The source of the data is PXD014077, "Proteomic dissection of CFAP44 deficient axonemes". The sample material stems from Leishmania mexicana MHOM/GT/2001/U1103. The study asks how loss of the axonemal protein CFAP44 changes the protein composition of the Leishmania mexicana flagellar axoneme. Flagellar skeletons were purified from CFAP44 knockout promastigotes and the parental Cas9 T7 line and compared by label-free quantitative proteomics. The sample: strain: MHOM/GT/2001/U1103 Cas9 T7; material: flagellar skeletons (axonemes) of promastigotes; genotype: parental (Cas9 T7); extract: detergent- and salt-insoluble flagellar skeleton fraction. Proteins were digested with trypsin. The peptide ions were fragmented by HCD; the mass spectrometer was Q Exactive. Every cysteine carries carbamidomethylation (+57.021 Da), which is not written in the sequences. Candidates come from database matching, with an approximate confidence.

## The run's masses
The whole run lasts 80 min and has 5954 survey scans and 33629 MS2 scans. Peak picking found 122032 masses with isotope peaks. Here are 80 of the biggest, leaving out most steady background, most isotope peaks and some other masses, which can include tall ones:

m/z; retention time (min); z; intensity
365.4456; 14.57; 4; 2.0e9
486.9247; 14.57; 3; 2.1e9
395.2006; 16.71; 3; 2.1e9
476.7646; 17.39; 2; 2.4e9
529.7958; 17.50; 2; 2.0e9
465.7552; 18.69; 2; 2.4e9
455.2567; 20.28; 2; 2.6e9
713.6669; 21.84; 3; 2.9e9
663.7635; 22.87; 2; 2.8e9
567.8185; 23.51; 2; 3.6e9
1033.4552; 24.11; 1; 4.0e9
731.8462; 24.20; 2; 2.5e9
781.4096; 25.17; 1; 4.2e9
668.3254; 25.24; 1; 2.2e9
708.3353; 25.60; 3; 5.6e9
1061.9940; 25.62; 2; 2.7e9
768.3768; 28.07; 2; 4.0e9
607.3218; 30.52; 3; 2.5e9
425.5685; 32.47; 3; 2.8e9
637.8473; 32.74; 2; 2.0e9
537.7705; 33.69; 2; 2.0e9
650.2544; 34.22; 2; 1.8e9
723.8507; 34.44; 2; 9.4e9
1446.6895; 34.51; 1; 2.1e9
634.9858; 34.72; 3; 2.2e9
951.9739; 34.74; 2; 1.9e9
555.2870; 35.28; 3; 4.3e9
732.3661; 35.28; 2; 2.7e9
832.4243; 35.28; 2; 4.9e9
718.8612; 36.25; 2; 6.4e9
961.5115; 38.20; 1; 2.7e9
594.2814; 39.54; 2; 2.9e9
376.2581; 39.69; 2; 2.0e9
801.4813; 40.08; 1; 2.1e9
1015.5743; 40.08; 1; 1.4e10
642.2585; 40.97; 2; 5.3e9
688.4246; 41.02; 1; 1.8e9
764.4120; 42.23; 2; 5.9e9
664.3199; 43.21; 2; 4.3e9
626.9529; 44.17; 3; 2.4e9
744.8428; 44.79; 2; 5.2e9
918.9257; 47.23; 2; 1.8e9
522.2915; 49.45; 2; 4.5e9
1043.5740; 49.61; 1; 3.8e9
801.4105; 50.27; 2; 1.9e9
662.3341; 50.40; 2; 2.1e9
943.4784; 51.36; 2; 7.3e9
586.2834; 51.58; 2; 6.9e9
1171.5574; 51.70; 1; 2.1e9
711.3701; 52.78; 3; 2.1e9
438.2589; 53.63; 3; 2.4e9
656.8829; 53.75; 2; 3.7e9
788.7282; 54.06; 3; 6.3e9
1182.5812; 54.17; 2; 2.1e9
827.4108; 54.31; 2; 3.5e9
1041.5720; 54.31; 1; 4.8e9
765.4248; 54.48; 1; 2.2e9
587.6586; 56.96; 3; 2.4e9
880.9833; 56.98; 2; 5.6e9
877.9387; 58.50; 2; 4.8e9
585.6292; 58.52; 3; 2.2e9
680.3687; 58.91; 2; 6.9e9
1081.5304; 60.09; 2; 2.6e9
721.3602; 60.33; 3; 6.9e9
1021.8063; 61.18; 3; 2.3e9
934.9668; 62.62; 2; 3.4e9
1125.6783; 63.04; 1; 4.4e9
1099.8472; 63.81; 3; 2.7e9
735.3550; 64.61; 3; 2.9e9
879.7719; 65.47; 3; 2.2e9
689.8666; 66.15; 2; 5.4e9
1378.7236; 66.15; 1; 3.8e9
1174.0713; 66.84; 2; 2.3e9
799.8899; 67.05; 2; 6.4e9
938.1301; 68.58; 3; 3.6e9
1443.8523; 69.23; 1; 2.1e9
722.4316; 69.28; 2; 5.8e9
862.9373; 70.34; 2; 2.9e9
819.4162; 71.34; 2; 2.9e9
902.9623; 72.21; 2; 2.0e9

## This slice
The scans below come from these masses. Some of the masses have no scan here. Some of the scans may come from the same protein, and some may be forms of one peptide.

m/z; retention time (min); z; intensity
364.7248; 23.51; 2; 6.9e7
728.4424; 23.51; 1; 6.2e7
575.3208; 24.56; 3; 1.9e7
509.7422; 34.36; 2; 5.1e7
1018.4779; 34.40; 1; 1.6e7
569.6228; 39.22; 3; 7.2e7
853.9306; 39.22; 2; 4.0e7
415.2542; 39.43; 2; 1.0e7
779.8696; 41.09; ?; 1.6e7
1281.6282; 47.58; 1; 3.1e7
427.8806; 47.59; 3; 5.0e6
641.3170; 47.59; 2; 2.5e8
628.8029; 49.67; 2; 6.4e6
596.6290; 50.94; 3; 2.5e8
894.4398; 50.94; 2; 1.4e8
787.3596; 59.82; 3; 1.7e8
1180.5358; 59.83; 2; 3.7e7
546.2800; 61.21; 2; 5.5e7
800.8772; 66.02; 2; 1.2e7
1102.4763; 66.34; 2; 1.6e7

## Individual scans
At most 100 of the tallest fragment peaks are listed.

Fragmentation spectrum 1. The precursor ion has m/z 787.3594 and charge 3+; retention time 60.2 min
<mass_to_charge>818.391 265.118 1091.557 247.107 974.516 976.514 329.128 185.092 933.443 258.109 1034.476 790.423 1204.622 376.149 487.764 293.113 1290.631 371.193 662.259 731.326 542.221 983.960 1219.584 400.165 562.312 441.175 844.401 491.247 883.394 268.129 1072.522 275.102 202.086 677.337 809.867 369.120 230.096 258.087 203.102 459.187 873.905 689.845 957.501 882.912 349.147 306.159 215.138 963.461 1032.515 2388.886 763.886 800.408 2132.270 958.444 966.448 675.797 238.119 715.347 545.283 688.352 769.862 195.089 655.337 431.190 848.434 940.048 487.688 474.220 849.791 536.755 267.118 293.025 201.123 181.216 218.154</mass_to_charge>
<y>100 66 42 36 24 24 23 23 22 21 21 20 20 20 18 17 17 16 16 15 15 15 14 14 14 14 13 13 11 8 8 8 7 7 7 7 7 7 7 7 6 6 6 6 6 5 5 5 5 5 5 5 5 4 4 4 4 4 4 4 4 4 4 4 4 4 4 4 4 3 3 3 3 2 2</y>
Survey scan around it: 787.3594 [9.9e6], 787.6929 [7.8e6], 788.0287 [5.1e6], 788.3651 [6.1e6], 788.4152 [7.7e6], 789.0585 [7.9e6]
Matches:
  EYTTTEPCAAFDLLAGECRR [99%]
Marked peaks: 185.092 is internal TT-18; 203.102 is internal TT; 258.109 is internal AGE; 265.118 is a(2); 275.102 is b(2)-18; 293.113 is b(2); 329.128 is internal PCA; 371.193 is internal LAGE; 376.149 is b(3)-18; 400.165 is internal PCAA; 474.220 is y(3)-17; 487.764 is y(8)^2; 491.247 is y(3); 536.755 is y(9)-17^2; 545.283 is y(9)^2; 662.259 is internal PCAAFD; 689.845 is y(12)^2; 731.326 is y(6)-17; 769.862 is y(13)^2; 809.867 is y(14)-17^2; 818.391 is y(14)^2; 844.401 is y(7)-17; 873.905 is y(15)-18^2; 882.912 is y(15)^2; 933.443 is y(16)^2; 957.501 is y(8)-17; 974.516 is y(8); 983.960 is y(17)^2; 1034.476 is y(18)^2; 1072.522 is y(9)-17; 1219.584 is y(10)-17; 1290.631 is y(11)-17

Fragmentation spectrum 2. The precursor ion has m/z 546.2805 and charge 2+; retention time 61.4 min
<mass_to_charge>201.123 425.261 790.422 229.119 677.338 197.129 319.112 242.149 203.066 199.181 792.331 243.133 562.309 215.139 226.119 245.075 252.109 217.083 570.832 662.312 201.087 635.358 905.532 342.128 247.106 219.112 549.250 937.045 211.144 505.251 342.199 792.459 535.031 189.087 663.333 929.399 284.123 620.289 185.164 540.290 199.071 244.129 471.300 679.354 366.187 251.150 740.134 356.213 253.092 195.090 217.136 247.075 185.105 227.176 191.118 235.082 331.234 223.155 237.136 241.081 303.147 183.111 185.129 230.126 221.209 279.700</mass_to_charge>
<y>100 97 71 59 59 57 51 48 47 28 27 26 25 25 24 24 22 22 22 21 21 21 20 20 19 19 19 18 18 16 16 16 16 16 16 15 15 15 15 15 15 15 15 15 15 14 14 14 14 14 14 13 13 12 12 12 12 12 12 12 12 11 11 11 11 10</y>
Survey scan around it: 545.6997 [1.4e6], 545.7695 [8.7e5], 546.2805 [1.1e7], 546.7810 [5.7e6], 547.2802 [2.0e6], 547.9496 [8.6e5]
Matches: no confident match

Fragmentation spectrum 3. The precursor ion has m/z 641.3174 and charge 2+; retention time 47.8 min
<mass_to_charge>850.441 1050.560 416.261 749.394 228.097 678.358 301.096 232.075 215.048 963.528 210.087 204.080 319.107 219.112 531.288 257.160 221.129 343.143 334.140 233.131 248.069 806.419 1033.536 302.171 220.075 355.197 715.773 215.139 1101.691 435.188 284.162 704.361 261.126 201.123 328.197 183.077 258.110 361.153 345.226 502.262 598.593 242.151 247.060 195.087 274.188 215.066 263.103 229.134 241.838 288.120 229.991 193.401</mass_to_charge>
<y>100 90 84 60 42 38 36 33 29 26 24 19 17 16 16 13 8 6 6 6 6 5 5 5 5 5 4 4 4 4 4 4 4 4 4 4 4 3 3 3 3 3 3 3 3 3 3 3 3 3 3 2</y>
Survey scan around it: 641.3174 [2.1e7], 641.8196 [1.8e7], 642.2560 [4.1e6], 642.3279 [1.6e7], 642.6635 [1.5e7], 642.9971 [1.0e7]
Matches:
  ACSLTAFDAAVR [99%]
Marked peaks: 201.123 is internal SL; 204.080 is a(2); 215.139 is internal LT; 219.112 is internal AF; 220.075 is internal CS-28; 232.075 is b(2); 242.151 is internal AAV; 248.069 is internal CS; 257.160 is y(2)-17; 258.110 is internal DAA; 263.103 is internal FD; 274.188 is y(2); 284.162 is internal SLT-18; 301.096 is b(3)-18; 302.171 is internal SLT; 319.107 is b(3); 328.197 is y(3)-17; 334.140 is internal AFD; 343.143 is internal CSL-18; 345.226 is y(3); 361.153 is internal CSL; 416.261 is y(4); 435.188 is internal TAFD; 531.288 is y(5); 678.358 is y(6); 749.394 is y(7); 850.441 is y(8); 963.528 is y(9); 1033.536 is y(10)-17; 1050.560 is y(10)

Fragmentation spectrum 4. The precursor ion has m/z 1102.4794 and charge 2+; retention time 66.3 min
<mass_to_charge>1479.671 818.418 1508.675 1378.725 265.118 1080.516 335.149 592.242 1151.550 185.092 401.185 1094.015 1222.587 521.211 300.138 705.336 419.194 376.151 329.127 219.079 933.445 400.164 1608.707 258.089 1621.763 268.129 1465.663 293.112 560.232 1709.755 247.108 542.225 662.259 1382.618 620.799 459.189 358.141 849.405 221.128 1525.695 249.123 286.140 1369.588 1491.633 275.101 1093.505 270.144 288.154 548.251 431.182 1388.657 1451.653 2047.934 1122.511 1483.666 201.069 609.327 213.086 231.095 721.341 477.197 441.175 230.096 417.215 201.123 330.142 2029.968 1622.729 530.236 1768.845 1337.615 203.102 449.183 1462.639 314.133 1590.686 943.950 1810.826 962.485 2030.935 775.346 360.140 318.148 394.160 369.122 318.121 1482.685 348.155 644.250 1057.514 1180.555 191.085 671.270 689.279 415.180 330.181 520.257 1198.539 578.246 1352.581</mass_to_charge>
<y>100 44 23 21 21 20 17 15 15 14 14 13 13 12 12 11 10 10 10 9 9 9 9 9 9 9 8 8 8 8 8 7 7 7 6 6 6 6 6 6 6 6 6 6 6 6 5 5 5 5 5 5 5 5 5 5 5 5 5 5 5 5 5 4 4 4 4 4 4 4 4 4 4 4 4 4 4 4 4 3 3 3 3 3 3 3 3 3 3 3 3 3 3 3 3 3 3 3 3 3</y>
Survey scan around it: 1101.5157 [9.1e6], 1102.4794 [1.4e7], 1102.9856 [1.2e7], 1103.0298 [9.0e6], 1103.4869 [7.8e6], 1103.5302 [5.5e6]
Matches:
  EYTTTEPCAAFDLLAGECR [90%]
Marked peaks: 185.092 is internal TT-18; 203.102 is internal TT; 213.086 is internal TE-18; 230.096 is internal PC-28; 231.095 is internal TE; 258.089 is internal PC; 265.118 is a(2); 275.101 is b(2)-18; 293.112 is b(2); 318.121 is y(2)-17; 329.127 is internal PCA; 335.149 is y(2); 376.151 is b(3)-18; 394.160 is b(3); 400.164 is internal PCAA; 477.197 is b(4)-18; 521.211 is y(4); 578.246 is b(5)-18; 662.259 is internal PCAAFD; 705.336 is y(6); 818.418 is y(7); 933.445 is y(8); 1080.516 is y(9); 1151.550 is y(10); 1222.587 is y(11); 1382.618 is y(12); 1462.639 is y(13)-17; 1479.671 is y(13); 1608.707 is y(14); 1709.755 is y(15)
Likely co-fragmented peptide: MSVTFIGNNTCIQEMFRR (2+, m/z 1102.52): 219.079 is b(2); 318.148 is b(3); 419.194 is b(4); 609.327 is y(4); 1525.695 is y(12)

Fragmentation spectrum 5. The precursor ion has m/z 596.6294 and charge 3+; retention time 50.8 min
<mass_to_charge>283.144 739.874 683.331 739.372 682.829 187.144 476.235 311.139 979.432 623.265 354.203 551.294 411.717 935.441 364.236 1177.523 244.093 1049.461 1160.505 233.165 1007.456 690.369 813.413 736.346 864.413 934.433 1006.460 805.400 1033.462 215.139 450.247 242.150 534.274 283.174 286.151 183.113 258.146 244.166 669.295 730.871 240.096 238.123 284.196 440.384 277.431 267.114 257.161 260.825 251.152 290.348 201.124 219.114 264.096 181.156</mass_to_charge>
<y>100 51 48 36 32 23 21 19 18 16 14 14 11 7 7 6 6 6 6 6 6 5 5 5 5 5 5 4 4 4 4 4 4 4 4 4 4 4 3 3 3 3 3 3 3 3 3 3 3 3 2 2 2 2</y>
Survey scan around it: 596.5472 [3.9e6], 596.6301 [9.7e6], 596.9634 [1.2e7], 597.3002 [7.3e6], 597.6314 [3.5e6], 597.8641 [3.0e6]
Matches:
  YFLGLQDEDRTFQR [99%]
Marked peaks: 242.150 is internal LQ; 244.093 is internal QD; 283.144 is a(2); 284.196 is internal LGL; 286.151 is y(2)-17; 311.139 is b(2); 354.203 is y(5)^2; 411.717 is y(6)^2; 450.247 is y(3); 476.235 is y(7)^2; 534.274 is y(4)-17; 551.294 is y(4); 682.829 is y(11)^2; 683.331 is y(11)^2 iso1; 690.369 is y(5)-17; 730.871 is y(12)-17^2; 739.372 is y(12)^2; 739.874 is y(12)^2 iso1; 805.400 is y(6)-17; 934.433 is y(7)-17; 1049.461 is y(8)-17; 1177.523 is y(9)-17

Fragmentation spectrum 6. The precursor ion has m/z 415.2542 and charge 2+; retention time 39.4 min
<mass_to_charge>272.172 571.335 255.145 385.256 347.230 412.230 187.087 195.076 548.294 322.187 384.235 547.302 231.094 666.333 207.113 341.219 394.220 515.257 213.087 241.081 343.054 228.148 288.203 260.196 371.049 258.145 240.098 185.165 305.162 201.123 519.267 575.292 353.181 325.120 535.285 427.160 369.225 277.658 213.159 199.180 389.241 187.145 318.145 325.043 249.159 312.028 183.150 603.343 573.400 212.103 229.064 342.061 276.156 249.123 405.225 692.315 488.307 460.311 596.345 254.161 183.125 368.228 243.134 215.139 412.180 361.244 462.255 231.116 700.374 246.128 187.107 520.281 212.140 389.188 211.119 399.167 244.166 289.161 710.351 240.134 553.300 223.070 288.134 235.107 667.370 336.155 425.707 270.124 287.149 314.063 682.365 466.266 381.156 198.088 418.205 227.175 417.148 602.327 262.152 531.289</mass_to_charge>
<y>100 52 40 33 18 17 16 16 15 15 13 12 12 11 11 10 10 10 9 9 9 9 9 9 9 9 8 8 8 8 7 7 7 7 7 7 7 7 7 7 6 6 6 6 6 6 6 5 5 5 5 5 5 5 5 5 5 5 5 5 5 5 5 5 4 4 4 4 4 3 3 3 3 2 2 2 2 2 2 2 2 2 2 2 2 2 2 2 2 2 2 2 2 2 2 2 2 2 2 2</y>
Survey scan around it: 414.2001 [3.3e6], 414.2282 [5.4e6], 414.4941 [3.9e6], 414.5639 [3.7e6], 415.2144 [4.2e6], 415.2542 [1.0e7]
Matches: not identified

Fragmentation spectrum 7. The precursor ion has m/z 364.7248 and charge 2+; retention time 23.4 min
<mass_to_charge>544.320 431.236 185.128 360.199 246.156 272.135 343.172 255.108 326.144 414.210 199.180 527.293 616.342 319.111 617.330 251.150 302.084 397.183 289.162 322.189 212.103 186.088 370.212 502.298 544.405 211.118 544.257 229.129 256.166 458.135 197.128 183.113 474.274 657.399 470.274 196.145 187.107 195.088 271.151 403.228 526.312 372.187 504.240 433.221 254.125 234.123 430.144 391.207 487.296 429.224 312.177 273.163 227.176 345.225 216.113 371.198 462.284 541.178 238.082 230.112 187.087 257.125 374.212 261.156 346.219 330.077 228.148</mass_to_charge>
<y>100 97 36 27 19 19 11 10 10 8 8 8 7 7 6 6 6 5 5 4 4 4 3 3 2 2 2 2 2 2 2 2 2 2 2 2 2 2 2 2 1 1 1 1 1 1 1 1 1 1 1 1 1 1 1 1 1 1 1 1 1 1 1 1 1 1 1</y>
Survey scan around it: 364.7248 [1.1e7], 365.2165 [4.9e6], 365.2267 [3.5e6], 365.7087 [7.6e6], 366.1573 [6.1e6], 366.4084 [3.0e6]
Matches:
  ALLAANR [99%]
Marked peaks: 185.128 is b(2); 186.088 is internal AN; 199.180 is internal LL-28; 227.176 is internal LL; 256.166 is internal LAA; 257.125 is internal AAN; 271.151 is y(2)-18; 272.135 is y(2)-17; 289.162 is y(2); 343.172 is y(3)-17; 360.199 is y(3); 414.210 is y(4)-17; 431.236 is y(4); 527.293 is y(5)-17; 544.320 is y(5); 657.399 is y(6)

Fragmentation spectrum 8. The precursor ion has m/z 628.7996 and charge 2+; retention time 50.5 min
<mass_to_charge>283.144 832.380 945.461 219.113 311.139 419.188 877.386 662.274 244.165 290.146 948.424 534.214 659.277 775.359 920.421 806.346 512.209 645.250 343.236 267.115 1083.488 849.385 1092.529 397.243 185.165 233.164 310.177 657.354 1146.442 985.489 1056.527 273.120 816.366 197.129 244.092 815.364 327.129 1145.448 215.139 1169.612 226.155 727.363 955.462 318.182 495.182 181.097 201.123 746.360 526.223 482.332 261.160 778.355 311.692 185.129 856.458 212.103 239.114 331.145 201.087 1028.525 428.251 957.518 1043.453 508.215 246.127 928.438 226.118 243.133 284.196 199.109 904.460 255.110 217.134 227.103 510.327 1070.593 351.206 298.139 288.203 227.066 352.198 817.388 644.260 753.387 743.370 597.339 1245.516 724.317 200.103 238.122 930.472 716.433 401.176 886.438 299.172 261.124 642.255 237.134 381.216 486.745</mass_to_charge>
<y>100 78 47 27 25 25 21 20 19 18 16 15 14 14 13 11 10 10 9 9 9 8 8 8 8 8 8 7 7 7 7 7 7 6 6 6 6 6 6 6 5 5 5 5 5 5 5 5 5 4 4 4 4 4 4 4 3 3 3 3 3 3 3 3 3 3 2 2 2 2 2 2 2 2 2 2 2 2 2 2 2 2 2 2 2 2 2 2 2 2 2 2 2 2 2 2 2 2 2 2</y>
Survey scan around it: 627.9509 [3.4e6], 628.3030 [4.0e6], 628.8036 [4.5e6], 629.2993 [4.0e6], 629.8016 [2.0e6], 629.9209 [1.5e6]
Matches:
  YFLGLQDEDR with an M+1 precursor [99%]
Marked peaks: 233.164 is internal FL-28; 244.092 is internal QD; 261.160 is internal FL; 273.120 is y(2)-17; 283.144 is a(2); 284.196 is internal LGL; 290.146 is y(2); 299.172 is internal GLQ; 311.139 is b(2); 318.182 is internal FLG; 401.176 is y(3)-18; 419.188 is y(3); 534.214 is y(4); 644.260 is y(5)-18; 645.250 is y(5)-17; 662.274 is y(5); 775.359 is y(6); 832.380 is y(7); 928.438 is y(8)-17; 945.461 is y(8); 1092.529 is y(9)

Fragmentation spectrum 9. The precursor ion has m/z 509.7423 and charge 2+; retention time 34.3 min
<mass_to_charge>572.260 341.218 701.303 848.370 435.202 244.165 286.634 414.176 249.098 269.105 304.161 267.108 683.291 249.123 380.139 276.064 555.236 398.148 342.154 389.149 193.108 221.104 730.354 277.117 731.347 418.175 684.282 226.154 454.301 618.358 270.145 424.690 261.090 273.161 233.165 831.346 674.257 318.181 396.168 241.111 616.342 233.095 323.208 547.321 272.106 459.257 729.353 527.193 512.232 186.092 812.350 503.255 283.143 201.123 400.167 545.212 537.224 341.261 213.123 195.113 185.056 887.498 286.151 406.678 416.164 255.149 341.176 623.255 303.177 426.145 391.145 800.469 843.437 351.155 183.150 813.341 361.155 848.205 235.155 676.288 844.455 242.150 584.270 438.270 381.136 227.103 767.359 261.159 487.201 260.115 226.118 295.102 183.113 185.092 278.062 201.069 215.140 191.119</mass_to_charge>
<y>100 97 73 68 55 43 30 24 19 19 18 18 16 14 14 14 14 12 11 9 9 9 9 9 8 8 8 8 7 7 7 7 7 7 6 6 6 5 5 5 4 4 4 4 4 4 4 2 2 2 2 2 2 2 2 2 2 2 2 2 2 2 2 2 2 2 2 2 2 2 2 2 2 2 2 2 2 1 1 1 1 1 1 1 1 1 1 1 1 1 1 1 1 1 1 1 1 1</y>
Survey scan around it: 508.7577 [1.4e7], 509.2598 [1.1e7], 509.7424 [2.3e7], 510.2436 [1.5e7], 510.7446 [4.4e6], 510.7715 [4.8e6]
Matches:
  GLFEHMER [99%]
Marked peaks: 233.095 is internal ME-28; 233.165 is internal LF-28; 241.111 is internal HM-28; 249.098 is internal EH-18; 249.123 is internal FE-28; 261.090 is internal ME; 261.159 is internal LF; 267.108 is internal EH; 269.105 is internal HM; 277.117 is internal FE; 286.151 is y(2)-18; 286.634 is y(4)^2; 304.161 is y(2); 318.181 is b(3); 342.154 is y(5)-18^2; 351.155 is y(5)^2; 380.139 is internal EHM-18; 396.168 is internal FEH-18; 398.148 is internal EHM; 414.176 is internal FEH; 418.175 is y(3)-17; 424.690 is y(6)^2; 435.202 is y(3); 527.193 is internal EHME; 555.236 is y(4)-17; 572.260 is y(4); 683.291 is y(5)-18; 684.282 is y(5)-17; 701.303 is y(5); 831.346 is y(6)-17; 848.370 is y(6)

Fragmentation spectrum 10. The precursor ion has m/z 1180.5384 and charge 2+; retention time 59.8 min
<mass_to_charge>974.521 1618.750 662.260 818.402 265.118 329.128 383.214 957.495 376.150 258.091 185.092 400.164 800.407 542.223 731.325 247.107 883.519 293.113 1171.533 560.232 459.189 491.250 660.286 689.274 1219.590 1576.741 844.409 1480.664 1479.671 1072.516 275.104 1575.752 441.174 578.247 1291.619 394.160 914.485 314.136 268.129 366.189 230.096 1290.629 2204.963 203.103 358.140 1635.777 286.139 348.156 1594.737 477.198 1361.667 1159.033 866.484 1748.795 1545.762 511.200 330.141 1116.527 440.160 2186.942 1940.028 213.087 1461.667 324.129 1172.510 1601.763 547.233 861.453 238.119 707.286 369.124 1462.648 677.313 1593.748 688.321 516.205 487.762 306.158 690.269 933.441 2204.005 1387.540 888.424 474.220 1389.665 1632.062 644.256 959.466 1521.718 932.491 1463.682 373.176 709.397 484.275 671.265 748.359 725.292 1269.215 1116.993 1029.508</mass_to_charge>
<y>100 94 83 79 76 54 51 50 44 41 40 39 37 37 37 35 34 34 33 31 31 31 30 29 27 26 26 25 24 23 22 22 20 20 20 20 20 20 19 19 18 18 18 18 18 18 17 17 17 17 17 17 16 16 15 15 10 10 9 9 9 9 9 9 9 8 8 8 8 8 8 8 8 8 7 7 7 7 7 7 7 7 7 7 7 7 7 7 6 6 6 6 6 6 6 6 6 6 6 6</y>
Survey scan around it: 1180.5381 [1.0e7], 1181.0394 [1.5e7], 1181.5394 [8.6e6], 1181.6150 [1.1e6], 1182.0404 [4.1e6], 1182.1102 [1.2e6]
The same neutral mass as scan 1, at another charge and at about the same time. The peaks in common include scan 1's b(2), y(3), y(8), y(14)^2 and y(16)^2.
Matches:
  EYTTTEPCAAFDLLAGECRR [90%]
Marked peaks: 185.092 is internal TT-18; 203.103 is internal TT; 230.096 is internal PC-28; 258.091 is internal PC; 265.118 is a(2); 275.104 is b(2)-18; 293.113 is b(2); 329.128 is internal PCA; 376.150 is b(3)-18; 394.160 is b(3); 400.164 is internal PCAA; 474.220 is y(3)-17; 477.198 is b(4)-18; 491.250 is y(3); 547.233 is internal PCAAF; 578.247 is b(5)-18; 660.286 is y(5)-17; 662.260 is internal PCAAFD; 677.313 is y(5); 707.286 is b(6)-18; 725.292 is b(6); 731.325 is y(6)-17; 748.359 is y(6); 818.402 is y(14)^2; 844.409 is y(7)-17; 933.441 is y(16)^2; 957.495 is y(8)-17; 974.521 is y(8); 1072.516 is y(9)-17; 1171.533 is precursor-18^2; 1219.590 is y(10)-17; 1290.629 is y(11)-17; 1361.667 is y(12)-17; 1521.718 is y(13)-17; 1618.750 is y(14)-17; 1635.777 is y(14)

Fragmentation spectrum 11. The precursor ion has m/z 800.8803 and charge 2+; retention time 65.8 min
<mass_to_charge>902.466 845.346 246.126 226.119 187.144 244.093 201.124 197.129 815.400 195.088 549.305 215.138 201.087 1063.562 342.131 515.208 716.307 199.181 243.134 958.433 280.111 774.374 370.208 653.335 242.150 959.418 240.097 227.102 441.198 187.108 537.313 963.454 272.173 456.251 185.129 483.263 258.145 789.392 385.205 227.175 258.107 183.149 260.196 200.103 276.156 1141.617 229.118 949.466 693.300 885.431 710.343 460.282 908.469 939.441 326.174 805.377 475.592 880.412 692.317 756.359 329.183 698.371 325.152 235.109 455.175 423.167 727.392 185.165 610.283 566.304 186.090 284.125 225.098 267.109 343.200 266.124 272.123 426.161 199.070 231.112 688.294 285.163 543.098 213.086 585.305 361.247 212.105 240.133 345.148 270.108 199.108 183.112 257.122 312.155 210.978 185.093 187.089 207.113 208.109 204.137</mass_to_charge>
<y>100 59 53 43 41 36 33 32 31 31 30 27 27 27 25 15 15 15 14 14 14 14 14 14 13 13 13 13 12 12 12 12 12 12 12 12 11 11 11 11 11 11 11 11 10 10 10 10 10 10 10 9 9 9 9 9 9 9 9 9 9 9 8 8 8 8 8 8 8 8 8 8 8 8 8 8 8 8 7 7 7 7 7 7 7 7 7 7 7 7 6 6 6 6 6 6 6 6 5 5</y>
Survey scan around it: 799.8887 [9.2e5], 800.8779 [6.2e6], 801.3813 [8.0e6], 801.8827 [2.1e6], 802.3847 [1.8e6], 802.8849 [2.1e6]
Matches: no reliable match

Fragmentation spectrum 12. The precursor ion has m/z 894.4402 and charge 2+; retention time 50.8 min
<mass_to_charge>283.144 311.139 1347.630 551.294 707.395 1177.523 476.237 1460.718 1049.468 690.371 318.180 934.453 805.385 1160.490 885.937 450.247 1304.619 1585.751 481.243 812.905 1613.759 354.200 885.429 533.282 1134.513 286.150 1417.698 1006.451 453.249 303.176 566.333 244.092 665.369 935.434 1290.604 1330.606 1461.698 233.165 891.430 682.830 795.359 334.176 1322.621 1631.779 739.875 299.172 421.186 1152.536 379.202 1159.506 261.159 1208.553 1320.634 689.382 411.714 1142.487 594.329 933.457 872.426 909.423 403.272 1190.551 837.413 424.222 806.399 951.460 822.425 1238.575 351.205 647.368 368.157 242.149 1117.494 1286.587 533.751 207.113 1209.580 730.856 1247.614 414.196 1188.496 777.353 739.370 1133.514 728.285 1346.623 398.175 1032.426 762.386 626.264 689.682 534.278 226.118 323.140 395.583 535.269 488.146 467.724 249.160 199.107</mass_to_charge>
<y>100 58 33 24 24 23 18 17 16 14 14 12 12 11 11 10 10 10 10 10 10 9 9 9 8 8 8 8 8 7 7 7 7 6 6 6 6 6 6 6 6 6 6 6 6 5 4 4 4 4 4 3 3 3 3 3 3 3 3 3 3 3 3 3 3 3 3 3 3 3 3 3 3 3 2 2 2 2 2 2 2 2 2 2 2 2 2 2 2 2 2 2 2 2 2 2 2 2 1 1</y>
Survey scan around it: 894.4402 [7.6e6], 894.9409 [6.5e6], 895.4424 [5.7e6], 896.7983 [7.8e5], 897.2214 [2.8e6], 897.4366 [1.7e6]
Same neutral mass as scan 5, in a different charge state and at about the same time. Shared peaks include that scan's b(2), y(3), y(4), y(7)^2, y(11)^2 and y(12)^2.
Matches:
  YFLGLQDEDRTFQR [99%]
Marked peaks: 233.165 is internal FL-28; 242.149 is internal LQ; 244.092 is internal QD; 261.159 is internal FL; 283.144 is a(2); 286.150 is y(2)-17; 299.172 is internal GLQ; 303.176 is y(2); 311.139 is b(2); 318.180 is internal FLG; 414.196 is internal GLQD; 424.222 is b(3); 450.247 is y(3); 453.249 is a(4); 467.724 is y(7)-17^2; 476.237 is y(7)^2; 481.243 is b(4); 533.282 is y(4)-18; 533.751 is y(8)^2; 551.294 is y(4); 566.333 is a(5); 594.329 is b(5); 682.830 is y(11)^2; 689.382 is y(5)-18; 690.371 is y(5)-17; 707.395 is y(5); 730.856 is y(12)-17^2; 739.370 is y(12)^2; 805.385 is y(6)-17; 812.905 is y(13)^2; 822.425 is y(6); 837.413 is b(7); 885.429 is precursor-18^2; 885.937 is precursor-17^2; 933.457 is y(7)-18; 951.460 is y(7); 1049.468 is y(8)-17; 1177.523 is y(9)-17; 1290.604 is y(10)-17; 1320.634 is b(11)-18; 1347.630 is y(11)-17; 1460.718 is y(12)-17; 1613.759 is b(13)

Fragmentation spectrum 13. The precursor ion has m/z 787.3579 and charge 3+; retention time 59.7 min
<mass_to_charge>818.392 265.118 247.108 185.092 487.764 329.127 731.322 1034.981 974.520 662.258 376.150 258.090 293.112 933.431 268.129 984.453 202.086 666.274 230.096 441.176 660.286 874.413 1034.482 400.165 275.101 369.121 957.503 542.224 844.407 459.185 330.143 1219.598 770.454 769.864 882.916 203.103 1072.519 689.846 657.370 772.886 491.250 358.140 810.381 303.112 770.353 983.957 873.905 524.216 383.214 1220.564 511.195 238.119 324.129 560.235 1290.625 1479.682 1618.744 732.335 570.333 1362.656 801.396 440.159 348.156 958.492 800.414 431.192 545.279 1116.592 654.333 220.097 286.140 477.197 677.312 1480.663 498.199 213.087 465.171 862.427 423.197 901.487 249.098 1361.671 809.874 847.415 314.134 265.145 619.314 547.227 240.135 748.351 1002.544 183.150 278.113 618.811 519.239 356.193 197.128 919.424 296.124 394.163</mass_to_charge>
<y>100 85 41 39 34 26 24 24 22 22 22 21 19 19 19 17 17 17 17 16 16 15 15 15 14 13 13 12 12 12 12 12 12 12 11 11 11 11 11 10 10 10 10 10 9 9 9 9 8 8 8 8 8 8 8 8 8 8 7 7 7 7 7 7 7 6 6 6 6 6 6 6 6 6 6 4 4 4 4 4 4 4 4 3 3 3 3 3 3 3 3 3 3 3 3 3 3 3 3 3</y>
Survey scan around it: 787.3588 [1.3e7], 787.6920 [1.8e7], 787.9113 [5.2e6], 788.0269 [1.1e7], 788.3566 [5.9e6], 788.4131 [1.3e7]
Same precursor as scan 1 and at about the same time. Recurring here: scan 1's y(9)^2, y(12)^2, y(13)^2, y(14)^2, y(15)^2, y(16)^2, y(17)^2 and y(18)^2.
Matches:
  EYTTTEPCAAFDLLAGECRR [99%]
Marked peaks: 185.092 is internal TT-18; 203.103 is internal TT; 230.096 is internal PC-28; 258.090 is internal PC; 265.118 is a(2); 275.101 is b(2)-18; 293.112 is b(2); 303.112 is internal CAA; 329.127 is internal PCA; 376.150 is b(3)-18; 394.163 is b(3); 400.165 is internal PCAA; 477.197 is b(4)-18; 487.764 is y(8)^2; 491.250 is y(3); 545.279 is y(9)^2; 618.811 is y(10)^2; 619.314 is y(10)^2 iso1; 654.333 is y(11)^2; 660.286 is y(5)-17; 662.258 is internal PCAAFD; 677.312 is y(5); 689.846 is y(12)^2; 731.322 is y(6)-17; 748.351 is y(6); 769.864 is y(13)^2; 809.874 is y(14)-17^2; 818.392 is y(14)^2; 844.407 is y(7)-17; 873.905 is y(15)-18^2; 874.413 is y(15)-18^2 iso1; 882.916 is y(15)^2; 933.431 is y(16)^2; 957.503 is y(8)-17; 974.520 is y(8); 983.957 is y(17)^2; 984.453 is y(17)^2 iso1; 1034.482 is y(18)^2; 1034.981 is y(18)^2 iso1; 1072.519 is y(9)-17; 1219.598 is y(10)-17; 1290.625 is y(11)-17; 1361.671 is y(12)-17; 1618.744 is y(14)-17

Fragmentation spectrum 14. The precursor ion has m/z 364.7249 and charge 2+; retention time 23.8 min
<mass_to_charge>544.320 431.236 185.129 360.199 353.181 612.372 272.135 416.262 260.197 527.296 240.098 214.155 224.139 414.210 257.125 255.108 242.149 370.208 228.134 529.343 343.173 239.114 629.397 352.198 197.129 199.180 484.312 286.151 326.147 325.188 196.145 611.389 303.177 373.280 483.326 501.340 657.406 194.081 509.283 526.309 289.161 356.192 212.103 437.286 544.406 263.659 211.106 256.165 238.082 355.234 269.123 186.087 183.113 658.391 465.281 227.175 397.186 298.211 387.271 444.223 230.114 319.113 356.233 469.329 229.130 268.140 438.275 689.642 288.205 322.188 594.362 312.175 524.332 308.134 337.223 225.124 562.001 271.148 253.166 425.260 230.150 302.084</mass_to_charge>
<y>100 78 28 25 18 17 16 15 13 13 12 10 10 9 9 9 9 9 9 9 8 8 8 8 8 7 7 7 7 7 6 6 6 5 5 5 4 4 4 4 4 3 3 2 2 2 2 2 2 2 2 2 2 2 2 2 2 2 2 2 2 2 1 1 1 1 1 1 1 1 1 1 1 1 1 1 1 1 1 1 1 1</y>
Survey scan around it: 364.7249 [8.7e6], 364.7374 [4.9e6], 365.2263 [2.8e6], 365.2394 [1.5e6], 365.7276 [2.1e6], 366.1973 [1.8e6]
Same precursor as scan 7 and at about the same time. The peaks in common include that scan's b(2), y(2), y(3), y(4), y(5) and y(6).
Matches:
  ALLAANR [99%]
Marked peaks: 185.129 is b(2); 186.087 is internal AN; 199.180 is internal LL-28; 227.175 is internal LL; 256.165 is internal LAA; 257.125 is internal AAN; 272.135 is y(2)-17; 289.161 is y(2); 298.211 is b(3); 343.173 is y(3)-17; 360.199 is y(3); 370.208 is internal LAAN; 414.210 is y(4)-17; 431.236 is y(4); 527.296 is y(5)-17; 544.320 is y(5); 657.406 is y(6)

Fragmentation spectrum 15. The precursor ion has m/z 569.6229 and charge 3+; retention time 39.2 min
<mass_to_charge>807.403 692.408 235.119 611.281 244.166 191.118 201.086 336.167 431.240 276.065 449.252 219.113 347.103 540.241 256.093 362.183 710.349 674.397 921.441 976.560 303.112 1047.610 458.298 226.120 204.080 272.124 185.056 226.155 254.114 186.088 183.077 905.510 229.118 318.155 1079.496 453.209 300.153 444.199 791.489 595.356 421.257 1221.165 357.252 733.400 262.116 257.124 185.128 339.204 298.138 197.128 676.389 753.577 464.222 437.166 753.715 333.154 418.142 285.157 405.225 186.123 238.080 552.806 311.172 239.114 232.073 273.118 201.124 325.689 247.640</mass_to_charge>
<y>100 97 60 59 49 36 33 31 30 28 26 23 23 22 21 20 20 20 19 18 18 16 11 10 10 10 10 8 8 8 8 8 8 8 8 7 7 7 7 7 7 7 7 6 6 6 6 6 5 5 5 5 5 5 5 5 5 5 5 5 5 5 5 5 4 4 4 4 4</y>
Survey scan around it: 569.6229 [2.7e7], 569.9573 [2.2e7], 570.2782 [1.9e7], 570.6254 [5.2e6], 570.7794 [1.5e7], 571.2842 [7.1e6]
Matches:
  EAALDCAANVPHTLPK [99%]
Marked peaks: 183.077 is b(2)-18; 201.086 is b(2); 226.155 is y(2)-18; 244.166 is y(2); 254.114 is b(3)-18; 257.124 is internal AAN; 272.124 is b(3); 285.157 is internal ANV; 300.153 is internal ALD; 303.112 is internal CAA; 311.172 is internal NVP; 318.155 is internal PHT-18; 336.167 is internal PHT; 347.103 is internal DCA; 357.252 is y(3); 418.142 is internal DCAA; 449.252 is internal PHTL; 458.298 is y(4); 595.356 is y(5); 674.397 is y(6)-18; 692.408 is y(6); 791.489 is y(7); 905.510 is y(8); 976.560 is y(9); 1047.610 is y(10)
Likely co-fragmented peptide: AFNPVASYDR (2+, m/z 570.28): 219.113 is b(2); 333.154 is b(3); 453.209 is y(3); 540.241 is y(4); 611.281 is y(5); 710.349 is y(6); 807.403 is y(7); 921.441 is y(8)

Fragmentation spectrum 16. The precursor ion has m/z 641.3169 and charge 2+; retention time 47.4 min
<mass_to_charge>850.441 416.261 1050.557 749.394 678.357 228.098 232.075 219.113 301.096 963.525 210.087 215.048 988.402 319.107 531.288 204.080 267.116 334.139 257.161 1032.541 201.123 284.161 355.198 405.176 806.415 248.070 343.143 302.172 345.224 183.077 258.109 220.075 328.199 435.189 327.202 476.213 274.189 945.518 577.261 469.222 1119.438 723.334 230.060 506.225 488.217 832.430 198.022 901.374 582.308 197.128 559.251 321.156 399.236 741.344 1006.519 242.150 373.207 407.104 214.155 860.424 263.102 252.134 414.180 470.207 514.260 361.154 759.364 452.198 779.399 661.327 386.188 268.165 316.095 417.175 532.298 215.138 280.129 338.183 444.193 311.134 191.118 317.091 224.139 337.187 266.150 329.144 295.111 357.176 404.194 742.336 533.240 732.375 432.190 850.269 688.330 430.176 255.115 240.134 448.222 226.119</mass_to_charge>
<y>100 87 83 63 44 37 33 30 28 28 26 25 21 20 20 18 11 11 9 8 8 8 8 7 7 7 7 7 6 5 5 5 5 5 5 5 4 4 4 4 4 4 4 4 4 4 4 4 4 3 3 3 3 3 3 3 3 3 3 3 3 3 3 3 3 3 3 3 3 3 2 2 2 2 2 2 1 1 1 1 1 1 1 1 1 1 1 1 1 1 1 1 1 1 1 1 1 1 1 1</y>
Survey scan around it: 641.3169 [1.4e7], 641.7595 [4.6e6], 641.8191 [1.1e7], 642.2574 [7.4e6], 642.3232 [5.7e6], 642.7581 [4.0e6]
The same precursor as scan 3 and at about the same time. Recurring here: that scan's y(3), y(4), y(5), y(6), y(7), y(8), y(9) and y(10).
Matches:
  ACSLTAFDAAVR [99%]
Marked peaks: 191.118 is internal AF-28; 197.128 is internal LT-18; 201.123 is internal SL; 204.080 is a(2); 215.138 is internal LT; 219.113 is internal AF; 220.075 is internal CS-28; 230.060 is internal CS-18; 232.075 is b(2); 242.150 is internal AAV; 248.070 is internal CS; 257.161 is y(2)-17; 258.109 is internal DAA; 263.102 is internal FD; 274.189 is y(2); 284.161 is internal SLT-18; 301.096 is b(3)-18; 302.172 is internal SLT; 319.107 is b(3); 328.199 is y(3)-17; 334.139 is internal AFD; 343.143 is internal CSL-18; 345.224 is y(3); 357.176 is internal DAAV; 361.154 is internal CSL; 373.207 is internal SLTA; 399.236 is y(4)-17; 404.194 is a(4); 405.176 is internal AFDA; 414.180 is b(4)-18; 416.261 is y(4); 432.190 is b(4); 435.189 is internal TAFD; 514.260 is y(5)-17; 531.288 is y(5); 533.240 is b(5); 661.327 is y(6)-17; 678.357 is y(6); 749.394 is y(7); 832.430 is y(8)-18; 850.441 is y(8); 945.518 is y(9)-18; 963.525 is y(9); 1032.541 is y(10)-18; 1050.557 is y(10)

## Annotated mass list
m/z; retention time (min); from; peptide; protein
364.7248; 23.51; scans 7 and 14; ALLAANR; Soluble NSF attachment protein, SNAP family protein (E9AJJ4)
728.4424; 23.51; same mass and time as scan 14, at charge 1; ALLAANR; Soluble NSF attachment protein, SNAP family protein (E9AJJ4)
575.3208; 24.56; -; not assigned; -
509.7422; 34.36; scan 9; GLFEHMER; Soluble NSF attachment protein, SNAP family protein (E9AJJ4)
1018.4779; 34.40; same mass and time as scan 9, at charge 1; GLFEHMER; Soluble NSF attachment protein, SNAP family protein (E9AJJ4)
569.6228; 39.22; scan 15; EAALDCAANVPHTLPK; Soluble NSF attachment protein, SNAP family protein (E9AJJ4)
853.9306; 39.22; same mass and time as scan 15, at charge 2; EAALDCAANVPHTLPK; Soluble NSF attachment protein, SNAP family protein (E9AJJ4)
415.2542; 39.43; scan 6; not assigned; -
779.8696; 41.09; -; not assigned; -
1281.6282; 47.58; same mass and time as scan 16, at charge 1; ACSLTAFDAAVR; Soluble NSF attachment protein, SNAP family protein (E9AJJ4)
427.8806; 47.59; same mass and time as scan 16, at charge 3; ACSLTAFDAAVR; Soluble NSF attachment protein, SNAP family protein (E9AJJ4)
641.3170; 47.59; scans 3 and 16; ACSLTAFDAAVR; Soluble NSF attachment protein, SNAP family protein (E9AJJ4)
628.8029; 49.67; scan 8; YFLGLQDEDR with an M+1 precursor; Soluble NSF attachment protein, SNAP family protein (E9AJJ4)
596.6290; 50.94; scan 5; YFLGLQDEDRTFQR; Soluble NSF attachment protein, SNAP family protein (E9AJJ4)
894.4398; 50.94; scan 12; YFLGLQDEDRTFQR; Soluble NSF attachment protein, SNAP family protein (E9AJJ4)
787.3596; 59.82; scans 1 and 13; EYTTTEPCAAFDLLAGECRR; Soluble NSF attachment protein, SNAP family protein (E9AJJ4)
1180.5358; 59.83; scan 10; EYTTTEPCAAFDLLAGECRR; Soluble NSF attachment protein, SNAP family protein (E9AJJ4)
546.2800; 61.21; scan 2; not assigned; -
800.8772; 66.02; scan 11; not assigned; -
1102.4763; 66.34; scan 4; EYTTTEPCAAFDLLAGECR; Soluble NSF attachment protein, SNAP family protein (E9AJJ4)

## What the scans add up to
- Scans 1, 3, 4, 5, 7, 8, 9, 10, 12, 13, 14, 15 and 16: 8 peptides of Soluble NSF attachment protein, SNAP family protein (LMXM_02_0310, E9AJJ4). These scans cover residues 521-536, 596-609, 618-636 and 640-667 of its 669 residues.